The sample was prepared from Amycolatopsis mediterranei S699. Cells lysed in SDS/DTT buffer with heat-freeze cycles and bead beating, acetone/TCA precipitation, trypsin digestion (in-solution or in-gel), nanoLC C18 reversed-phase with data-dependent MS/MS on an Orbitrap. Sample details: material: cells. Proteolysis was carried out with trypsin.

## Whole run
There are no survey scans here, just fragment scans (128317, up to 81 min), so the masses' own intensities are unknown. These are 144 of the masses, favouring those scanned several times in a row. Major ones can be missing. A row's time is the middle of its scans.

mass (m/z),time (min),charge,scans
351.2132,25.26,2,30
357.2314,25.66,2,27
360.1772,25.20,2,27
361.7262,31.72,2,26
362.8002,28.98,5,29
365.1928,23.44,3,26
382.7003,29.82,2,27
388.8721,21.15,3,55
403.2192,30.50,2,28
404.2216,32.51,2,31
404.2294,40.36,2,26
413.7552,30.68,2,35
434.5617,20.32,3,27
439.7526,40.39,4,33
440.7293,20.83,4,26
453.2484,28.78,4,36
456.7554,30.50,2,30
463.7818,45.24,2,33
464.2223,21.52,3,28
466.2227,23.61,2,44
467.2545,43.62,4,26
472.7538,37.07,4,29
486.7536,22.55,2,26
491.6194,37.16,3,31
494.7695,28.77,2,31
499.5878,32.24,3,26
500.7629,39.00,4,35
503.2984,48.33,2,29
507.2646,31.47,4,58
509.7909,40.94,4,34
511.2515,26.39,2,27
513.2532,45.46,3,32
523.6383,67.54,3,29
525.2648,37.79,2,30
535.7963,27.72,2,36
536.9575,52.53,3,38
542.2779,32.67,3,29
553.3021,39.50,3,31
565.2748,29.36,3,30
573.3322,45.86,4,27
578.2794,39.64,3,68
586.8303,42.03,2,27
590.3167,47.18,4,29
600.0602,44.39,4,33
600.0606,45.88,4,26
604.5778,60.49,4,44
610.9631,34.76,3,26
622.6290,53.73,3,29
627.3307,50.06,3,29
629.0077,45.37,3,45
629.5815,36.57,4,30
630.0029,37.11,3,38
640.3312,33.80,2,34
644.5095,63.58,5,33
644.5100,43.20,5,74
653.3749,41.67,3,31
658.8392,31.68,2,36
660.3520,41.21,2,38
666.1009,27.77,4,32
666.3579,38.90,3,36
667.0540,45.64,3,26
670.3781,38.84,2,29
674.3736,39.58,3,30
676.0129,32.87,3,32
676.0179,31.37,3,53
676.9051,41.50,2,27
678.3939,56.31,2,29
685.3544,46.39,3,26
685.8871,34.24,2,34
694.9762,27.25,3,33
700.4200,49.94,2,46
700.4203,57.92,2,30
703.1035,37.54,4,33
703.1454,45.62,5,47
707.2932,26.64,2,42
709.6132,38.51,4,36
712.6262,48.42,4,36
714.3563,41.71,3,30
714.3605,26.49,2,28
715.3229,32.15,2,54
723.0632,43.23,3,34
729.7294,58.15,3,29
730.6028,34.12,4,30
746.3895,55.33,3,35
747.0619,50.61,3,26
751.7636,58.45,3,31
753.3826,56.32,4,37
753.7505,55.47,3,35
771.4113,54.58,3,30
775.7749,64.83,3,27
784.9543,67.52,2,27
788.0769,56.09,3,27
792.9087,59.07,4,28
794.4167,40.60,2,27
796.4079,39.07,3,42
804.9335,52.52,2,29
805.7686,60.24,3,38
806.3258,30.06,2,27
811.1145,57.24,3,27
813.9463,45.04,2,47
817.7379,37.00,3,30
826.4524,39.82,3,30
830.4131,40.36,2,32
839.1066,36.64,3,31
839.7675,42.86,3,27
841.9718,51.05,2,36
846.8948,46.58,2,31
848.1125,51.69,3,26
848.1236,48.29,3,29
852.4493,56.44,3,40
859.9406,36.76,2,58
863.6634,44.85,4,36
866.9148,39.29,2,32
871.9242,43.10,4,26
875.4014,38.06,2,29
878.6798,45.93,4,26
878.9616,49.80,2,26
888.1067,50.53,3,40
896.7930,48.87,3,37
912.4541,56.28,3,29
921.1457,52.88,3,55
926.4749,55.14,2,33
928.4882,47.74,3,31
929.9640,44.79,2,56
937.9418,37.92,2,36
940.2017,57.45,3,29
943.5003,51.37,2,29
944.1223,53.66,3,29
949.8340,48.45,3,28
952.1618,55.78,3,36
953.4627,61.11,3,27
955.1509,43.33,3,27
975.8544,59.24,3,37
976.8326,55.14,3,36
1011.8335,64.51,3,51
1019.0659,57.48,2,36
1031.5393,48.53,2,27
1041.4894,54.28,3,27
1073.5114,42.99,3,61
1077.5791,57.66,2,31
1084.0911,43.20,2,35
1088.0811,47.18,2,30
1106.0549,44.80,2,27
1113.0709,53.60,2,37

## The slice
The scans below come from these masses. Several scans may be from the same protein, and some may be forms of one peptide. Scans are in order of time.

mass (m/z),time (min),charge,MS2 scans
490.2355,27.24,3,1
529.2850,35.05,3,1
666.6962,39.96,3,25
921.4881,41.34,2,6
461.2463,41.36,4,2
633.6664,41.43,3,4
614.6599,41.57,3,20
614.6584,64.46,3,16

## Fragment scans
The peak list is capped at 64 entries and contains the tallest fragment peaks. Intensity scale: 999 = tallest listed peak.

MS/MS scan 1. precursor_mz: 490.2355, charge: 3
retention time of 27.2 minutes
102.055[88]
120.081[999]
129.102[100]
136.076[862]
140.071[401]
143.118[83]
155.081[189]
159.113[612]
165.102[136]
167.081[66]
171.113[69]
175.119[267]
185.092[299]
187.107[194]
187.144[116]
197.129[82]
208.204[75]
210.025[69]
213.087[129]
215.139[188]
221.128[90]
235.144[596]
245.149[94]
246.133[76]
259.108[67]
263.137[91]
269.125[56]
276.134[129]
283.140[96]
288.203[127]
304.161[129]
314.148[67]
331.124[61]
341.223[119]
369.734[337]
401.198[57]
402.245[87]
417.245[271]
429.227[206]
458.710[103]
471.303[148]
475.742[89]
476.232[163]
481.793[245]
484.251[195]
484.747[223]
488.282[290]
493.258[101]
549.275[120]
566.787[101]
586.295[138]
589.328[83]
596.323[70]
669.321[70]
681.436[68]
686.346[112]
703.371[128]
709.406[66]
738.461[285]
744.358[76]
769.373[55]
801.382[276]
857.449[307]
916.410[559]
Peptide: unassigned

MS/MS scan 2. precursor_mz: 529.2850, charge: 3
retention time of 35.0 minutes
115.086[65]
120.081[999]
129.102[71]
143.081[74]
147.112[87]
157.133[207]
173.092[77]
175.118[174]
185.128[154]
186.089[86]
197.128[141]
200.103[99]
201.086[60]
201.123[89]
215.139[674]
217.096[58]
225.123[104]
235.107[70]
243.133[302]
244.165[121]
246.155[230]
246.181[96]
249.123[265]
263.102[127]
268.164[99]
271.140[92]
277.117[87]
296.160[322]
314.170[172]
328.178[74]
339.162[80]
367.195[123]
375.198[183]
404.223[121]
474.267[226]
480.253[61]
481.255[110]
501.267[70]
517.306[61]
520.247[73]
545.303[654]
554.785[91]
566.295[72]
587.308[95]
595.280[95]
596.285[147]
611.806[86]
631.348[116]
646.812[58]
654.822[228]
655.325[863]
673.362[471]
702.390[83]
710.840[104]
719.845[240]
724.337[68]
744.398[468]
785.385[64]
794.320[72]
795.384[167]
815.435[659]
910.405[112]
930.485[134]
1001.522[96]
Peptide: LAEVTAAGGTVKDEPK [very likely, 90%]
Source protein: Glyoxalase/bleomycin resistance protein/dioxygenase (RAM_24755, A0A9R0NZF1)
Peak assignments: y1-H2O (129.102), y1 (147.112), a2 (157.133), b2 (185.128), y2 (244.165), b3-H2O (296.160), b3 (314.170), y10++ (501.267), y12++ (587.308), y9 (930.485), y10 (1001.522)
Another precursor seems to contribute: ELAAQAVEAR, charge 2, m/z 529.29; its peaks: y1 (175.118), b2 (243.133), y2 (246.155), y3 (375.198), y4 (474.267), y5 (545.303), y6 (673.362), y7 (744.398), y8 (815.435)

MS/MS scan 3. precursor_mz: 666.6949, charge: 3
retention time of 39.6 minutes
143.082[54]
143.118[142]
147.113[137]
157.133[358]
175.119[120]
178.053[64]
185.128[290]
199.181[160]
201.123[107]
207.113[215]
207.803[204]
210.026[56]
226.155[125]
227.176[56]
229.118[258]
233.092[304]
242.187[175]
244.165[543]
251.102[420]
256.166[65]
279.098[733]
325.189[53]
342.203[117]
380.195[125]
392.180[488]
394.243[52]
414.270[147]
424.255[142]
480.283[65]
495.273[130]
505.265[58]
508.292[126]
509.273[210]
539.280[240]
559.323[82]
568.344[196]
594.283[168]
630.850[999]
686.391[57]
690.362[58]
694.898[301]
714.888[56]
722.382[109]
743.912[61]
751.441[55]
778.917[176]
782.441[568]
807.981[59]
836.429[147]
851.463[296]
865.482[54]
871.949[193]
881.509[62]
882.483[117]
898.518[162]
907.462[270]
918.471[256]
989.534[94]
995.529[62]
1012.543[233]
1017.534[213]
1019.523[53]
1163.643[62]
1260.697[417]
Peptide: RSFGELLDTKPEHLVEK [very likely, 90%]
Source protein: Large ribosomal subunit protein uL13 (rplM, A0A9R0NRE3)
Peak assignments: y1 (147.113), b6 (690.362), y7 (851.463), b8 (918.471), b9 (1019.523)

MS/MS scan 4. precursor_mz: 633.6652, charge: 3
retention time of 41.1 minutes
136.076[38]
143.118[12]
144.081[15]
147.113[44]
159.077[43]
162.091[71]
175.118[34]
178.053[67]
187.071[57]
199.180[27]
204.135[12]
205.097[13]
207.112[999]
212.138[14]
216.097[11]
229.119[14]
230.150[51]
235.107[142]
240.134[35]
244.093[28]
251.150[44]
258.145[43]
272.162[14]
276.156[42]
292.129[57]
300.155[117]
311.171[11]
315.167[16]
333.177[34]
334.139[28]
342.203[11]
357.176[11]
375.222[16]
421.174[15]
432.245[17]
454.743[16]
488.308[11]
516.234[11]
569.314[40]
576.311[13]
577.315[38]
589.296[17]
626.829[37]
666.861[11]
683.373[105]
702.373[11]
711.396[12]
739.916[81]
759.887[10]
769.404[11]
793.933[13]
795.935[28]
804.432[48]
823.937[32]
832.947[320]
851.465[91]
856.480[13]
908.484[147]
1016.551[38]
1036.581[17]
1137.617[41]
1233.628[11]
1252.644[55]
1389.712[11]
Peptide: SFGELLDTKPEH[+57.0215]LVEK [toss-up, 45%] / SFGELLDTKPE[+57.0215]HLVEK [long shot, 30%]
Source protein: Large ribosomal subunit protein uL13 (rplM, A0A9R0NRE3), if the peptide is right
Peak assignments (top candidate): y1 (147.113), GE-CO internal (159.077), GE internal (187.071), FG internal (205.097), a2 (207.112), TK-H2O internal (212.138), LD internal (229.119), TK internal (230.150), b2 (235.107), y2-H2O (258.145), y2 (276.156), b3 (292.129), GEL internal (300.155), FGE internal (334.139), LLD internal (342.203), y3 (375.222), b4 (421.174), y7++ (454.743), y4 (488.308), y9++ (569.314), y10++ (626.829), y11++ (683.373), y12++ (739.916), y13-NH3++ (795.935), y13++ (804.432), y14-H2O++ (823.937), y14++ (832.947), y7 (908.484), y8 (1036.581), y9 (1137.617), y10 (1252.644)

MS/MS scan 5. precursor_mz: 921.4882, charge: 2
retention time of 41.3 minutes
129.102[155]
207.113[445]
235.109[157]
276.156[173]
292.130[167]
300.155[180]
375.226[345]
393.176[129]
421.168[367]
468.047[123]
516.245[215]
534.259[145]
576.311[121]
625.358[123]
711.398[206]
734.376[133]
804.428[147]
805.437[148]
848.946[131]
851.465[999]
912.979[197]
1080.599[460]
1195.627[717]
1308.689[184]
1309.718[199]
Peptide: SFGELLDTKPEHLVEK [near certain, 99%]
Source protein: Large ribosomal subunit protein uL13 (rplM, A0A9R0NRE3)
Peak assignments: y1-H2O (129.102), a2 (207.113), b2 (235.109), y2 (276.156), b3 (292.130), GEL internal (300.155), y3 (375.226), a4 (393.176), b4 (421.168), b5-H2O (516.245), b5 (534.259), PEHLV internal (576.311), y5 (625.358), y12++ (711.398), b13++ (734.376), y14++ (804.428), y7 (851.465), precursor-NH3++ (912.979), y9 (1080.599), y10 (1195.627)

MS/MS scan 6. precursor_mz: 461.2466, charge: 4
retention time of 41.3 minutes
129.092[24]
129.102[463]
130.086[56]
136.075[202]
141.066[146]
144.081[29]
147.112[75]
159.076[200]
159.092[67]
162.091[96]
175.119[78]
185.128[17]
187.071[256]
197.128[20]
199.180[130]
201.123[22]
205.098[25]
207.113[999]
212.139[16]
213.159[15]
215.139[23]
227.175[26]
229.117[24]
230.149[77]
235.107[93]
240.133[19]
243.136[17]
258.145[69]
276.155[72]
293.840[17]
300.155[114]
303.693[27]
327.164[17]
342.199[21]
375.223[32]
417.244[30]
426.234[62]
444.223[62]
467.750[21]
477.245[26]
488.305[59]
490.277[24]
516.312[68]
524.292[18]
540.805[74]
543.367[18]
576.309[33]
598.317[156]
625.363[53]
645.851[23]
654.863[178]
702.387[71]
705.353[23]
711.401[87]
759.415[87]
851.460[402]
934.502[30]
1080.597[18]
Same neutral mass as scan 5, in a different charge state and at about the same time. The peaks in common include scan 5's b2, y2, y3, y5, y7, y9 and y12++.
Peptide: SFGELLDTKPEHLVEK [near certain, 99%]
Source protein: Large ribosomal subunit protein uL13 (rplM, A0A9R0NRE3)
Peak assignments: y1-H2O (129.102), y1-NH3 (130.086), y1 (147.112), GE-CO internal (159.076), GE internal (187.071), LL-CO internal (199.180), LD-CO internal (201.123), FG internal (205.098), a2 (207.113), TK-H2O internal (212.139), LV internal (213.159), LL internal (227.175), LD internal (229.117), TK internal (230.149), b2 (235.107), y2-H2O (258.145), y2 (276.155), GEL internal (300.155), LLD internal (342.199), y3 (375.223), y7++ (426.234), PEHL internal (477.245), y4 (488.305), y8++ (490.277), y9++ (540.805), PEHLV internal (576.309), y10++ (598.317), y5 (625.363), y11-H2O++ (645.851), y11++ (654.863), PEHLVE internal (705.353), y12++ (711.401), y7 (851.460), y9 (1080.597)
Another precursor seems to contribute: YGWVLER, charge 2, m/z 461.74; its peaks: y1 (175.119), y3 (417.244), y4 (516.312), y5 (702.387), y6 (759.415)

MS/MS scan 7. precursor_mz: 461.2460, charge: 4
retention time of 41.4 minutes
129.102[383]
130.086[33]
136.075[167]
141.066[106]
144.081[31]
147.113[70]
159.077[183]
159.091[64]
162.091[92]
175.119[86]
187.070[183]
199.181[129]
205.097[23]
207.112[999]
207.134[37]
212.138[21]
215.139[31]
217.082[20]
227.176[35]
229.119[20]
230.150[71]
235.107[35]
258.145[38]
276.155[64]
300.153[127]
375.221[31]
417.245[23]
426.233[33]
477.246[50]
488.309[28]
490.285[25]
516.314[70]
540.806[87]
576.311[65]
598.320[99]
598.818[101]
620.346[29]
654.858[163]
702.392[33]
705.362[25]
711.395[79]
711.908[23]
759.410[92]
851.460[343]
Same precursor as scan 6 and at about the same time. Shared peaks include that scan's y4, y7, y7++, y8++, y9++, y10++, y11++ and y12++.
Peptide: SFGELLDTKPEHLVEK [near certain, 99%]
Source protein: Large ribosomal subunit protein uL13 (rplM, A0A9R0NRE3)
Peak assignments: y1-H2O (129.102), y1-NH3 (130.086), y1 (147.113), GE-CO internal (159.077), GE internal (187.070), LL-CO internal (199.181), FG internal (205.097), a2 (207.112), TK-H2O internal (212.138), DT internal (217.082), LL internal (227.176), LD internal (229.119), TK internal (230.150), b2 (235.107), y2-H2O (258.145), y2 (276.155), GEL internal (300.153), y3 (375.221), y7++ (426.233), PEHL internal (477.246), y4 (488.309), y8++ (490.285), y9++ (540.806), PEHLV internal (576.311), y10++ (598.320), y10++ iso1 (598.818), y11++ (654.858), y12-H2O++ (702.392), y12++ (711.395), y7 (851.460)

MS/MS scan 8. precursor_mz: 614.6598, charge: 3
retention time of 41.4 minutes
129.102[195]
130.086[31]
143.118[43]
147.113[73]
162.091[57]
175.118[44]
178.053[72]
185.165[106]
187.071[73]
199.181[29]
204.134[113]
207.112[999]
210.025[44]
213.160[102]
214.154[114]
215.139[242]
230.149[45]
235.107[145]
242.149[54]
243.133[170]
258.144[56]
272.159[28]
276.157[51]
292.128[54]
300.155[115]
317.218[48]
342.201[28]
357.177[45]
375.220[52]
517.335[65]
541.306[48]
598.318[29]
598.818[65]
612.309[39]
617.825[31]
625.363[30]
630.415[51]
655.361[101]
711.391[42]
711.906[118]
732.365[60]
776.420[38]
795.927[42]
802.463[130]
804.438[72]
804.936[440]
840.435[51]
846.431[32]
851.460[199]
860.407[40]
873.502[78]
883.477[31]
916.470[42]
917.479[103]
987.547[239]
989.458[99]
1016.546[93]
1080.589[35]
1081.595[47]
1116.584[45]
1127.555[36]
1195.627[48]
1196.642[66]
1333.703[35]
The same neutral mass as scan 6, at another charge and at about the same time. The peaks in common include that scan's y1, y2, y3, y5, y7, y9, y10++ and y12++.
Peptide: SFGELLDTKPEHLVEK [near certain, 99%]
Source protein: Large ribosomal subunit protein uL13 (rplM, A0A9R0NRE3)
Peak assignments: y1-H2O (129.102), y1-NH3 (130.086), y1 (147.113), a2 (207.112), b2 (235.107), y2-H2O (258.144), y2 (276.157), b3 (292.128), GEL internal (300.155), LLD internal (342.201), y3 (375.220), y10++ (598.318), y5 (625.363), y12++ (711.391), y14-NH3++ (795.927), y14++ (804.438), y7 (851.460), y9 (1080.589), y9 iso1 (1081.595), y10 (1195.627)

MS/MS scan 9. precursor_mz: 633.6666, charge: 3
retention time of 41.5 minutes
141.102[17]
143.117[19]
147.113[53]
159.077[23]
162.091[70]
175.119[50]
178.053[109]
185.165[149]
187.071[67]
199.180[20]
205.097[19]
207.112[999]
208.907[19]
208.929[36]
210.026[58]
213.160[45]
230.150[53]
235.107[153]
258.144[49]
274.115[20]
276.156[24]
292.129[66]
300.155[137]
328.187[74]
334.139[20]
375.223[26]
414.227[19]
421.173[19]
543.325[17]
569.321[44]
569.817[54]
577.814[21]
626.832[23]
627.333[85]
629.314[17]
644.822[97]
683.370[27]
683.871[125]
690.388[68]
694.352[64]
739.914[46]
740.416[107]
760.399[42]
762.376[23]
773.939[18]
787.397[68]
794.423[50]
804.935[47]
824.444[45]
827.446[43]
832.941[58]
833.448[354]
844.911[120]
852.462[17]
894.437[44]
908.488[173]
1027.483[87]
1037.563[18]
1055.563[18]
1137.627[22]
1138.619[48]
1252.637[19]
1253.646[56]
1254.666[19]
Peptide: SFGELLDTKPEH[+57.0215]LVEK [toss-up, 45%] / SFGELLDTKPE[+57.0215]HLVEK [long shot, 30%]
Source protein: Large ribosomal subunit protein uL13 (rplM, A0A9R0NRE3), if the peptide is right
Peak assignments (top candidate): y1 (147.113), GE-CO internal (159.077), LV-CO internal (185.165), GE internal (187.071), FG internal (205.097), a2 (207.112), LV internal (213.160), TK internal (230.150), b2 (235.107), y2-H2O (258.144), b3-H2O (274.115), y2 (276.156), b3 (292.129), GEL internal (300.155), FGE internal (334.139), y3 (375.223), b4 (421.173), y9++ (569.321), y9++ iso1 (569.817), y10++ (626.832), y11++ (683.370), y12++ (739.914), b7 (762.376), y14-NH3++ (824.444), y14++ (832.941), y7 (908.488), y9 (1137.627), y10 (1252.637)

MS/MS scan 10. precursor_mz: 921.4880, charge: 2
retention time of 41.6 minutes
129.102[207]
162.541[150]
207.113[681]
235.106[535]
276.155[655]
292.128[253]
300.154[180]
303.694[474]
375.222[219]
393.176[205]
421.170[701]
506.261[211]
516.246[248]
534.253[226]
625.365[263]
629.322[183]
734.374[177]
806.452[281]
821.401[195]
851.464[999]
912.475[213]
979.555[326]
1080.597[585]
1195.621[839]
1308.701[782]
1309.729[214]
The same precursor as scan 5 and at about the same time. Shared peaks include scan 5's b5, b13++, y2, y3, y5, y7, y9 and y10.
Peptide: SFGELLDTKPEHLVEK [near certain, 99%]
Source protein: Large ribosomal subunit protein uL13 (rplM, A0A9R0NRE3)
Peak assignments: y1-H2O (129.102), a2 (207.113), b2 (235.106), y2 (276.155), b3 (292.128), GEL internal (300.154), y3 (375.222), a4 (393.176), b4 (421.170), a5 (506.261), b5-H2O (516.246), b5 (534.253), y5 (625.365), b6-H2O (629.322), b13++ (734.374), y7 (851.464), precursor-H2O++ (912.475), y8 (979.555), y9 (1080.597), y10 (1195.621), y11 (1308.701)

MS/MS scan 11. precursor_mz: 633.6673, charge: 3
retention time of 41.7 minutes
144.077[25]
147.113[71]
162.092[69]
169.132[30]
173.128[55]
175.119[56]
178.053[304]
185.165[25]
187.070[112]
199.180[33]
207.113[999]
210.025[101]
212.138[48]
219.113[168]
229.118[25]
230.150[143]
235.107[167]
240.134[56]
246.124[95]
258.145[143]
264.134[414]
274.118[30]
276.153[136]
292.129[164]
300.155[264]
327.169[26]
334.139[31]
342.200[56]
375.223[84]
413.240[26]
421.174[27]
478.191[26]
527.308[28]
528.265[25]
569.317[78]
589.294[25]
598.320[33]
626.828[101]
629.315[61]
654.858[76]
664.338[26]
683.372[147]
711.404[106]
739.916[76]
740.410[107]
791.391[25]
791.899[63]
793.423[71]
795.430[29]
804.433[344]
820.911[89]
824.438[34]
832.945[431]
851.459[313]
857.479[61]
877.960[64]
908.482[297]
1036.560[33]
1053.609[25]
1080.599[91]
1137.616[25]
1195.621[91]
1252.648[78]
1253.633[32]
Peptide: SFGELLDTKPEH[+57.0215]LVEK [toss-up, 45%] / SFGELLDTKPE[+57.0215]HLVEK [long shot, 30%]
Source protein: Large ribosomal subunit protein uL13 (rplM, A0A9R0NRE3), if the peptide is right
Peak assignments (top candidate): y1 (147.113), GE internal (187.070), a2 (207.113), TK-H2O internal (212.138), LD internal (229.118), TK internal (230.150), b2 (235.107), y2-H2O (258.145), a3 (264.134), b3-H2O (274.118), y2 (276.153), b3 (292.129), GEL internal (300.155), FGE internal (334.139), LLD internal (342.200), y3 (375.223), GELL internal (413.240), b4 (421.174), y9++ (569.317), y10++ (626.828), y11++ (683.372), y12++ (739.916), y6-H2O (793.423), y13-H2O++ (795.430), y13++ (804.433), y14-NH3++ (824.438), y14++ (832.945), y7 (908.482), y9 (1137.616), y10 (1252.648)

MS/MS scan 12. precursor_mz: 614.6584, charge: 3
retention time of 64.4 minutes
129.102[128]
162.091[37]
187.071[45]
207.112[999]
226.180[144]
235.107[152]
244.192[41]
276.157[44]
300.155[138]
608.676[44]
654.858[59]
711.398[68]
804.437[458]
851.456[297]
The same neutral mass as scan 7, at another charge, but 23 min later. The peaks in common include scan 7's b2, y2, y7, y11++ and y12++.
Peptide: SFGELLDTKPEHLVEK [very likely, 90%]
Source protein: Large ribosomal subunit protein uL13 (rplM, A0A9R0NRE3)
Peak assignments: y1-H2O (129.102), GE internal (187.071), a2 (207.112), b2 (235.107), y2 (276.157), GEL internal (300.155), y11++ (654.858), y12++ (711.398), y14++ (804.437), y7 (851.456)

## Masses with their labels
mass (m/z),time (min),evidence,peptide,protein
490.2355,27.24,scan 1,unlabelled,-
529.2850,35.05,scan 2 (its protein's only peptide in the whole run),LAEVTAAGGTVKDEPK,Glyoxalase/bleomycin resistance protein/dioxygenase (A0A9R0NZF1) (rests on one peptide)
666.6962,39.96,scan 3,RSFGELLDTKPEHLVEK,rplM
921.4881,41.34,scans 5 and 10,SFGELLDTKPEHLVEK,rplM
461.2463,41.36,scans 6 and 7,SFGELLDTKPEHLVEK,rplM
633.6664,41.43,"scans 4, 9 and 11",SFGELLDTKPEH[+57.0215]LVEK (only a guess),"rplM, if the peptide is right"
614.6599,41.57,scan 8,SFGELLDTKPEHLVEK,rplM
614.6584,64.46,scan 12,SFGELLDTKPEHLVEK,rplM

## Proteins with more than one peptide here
- Scans 3, 5, 6, 7, 8, 10 and 12: 2 peptides of Large ribosomal subunit protein uL13 (rplM, A0A9R0NRE3). These scans cover residues 87-103 of its 150 residues. Scans 4, 9 and 11 may belong here too.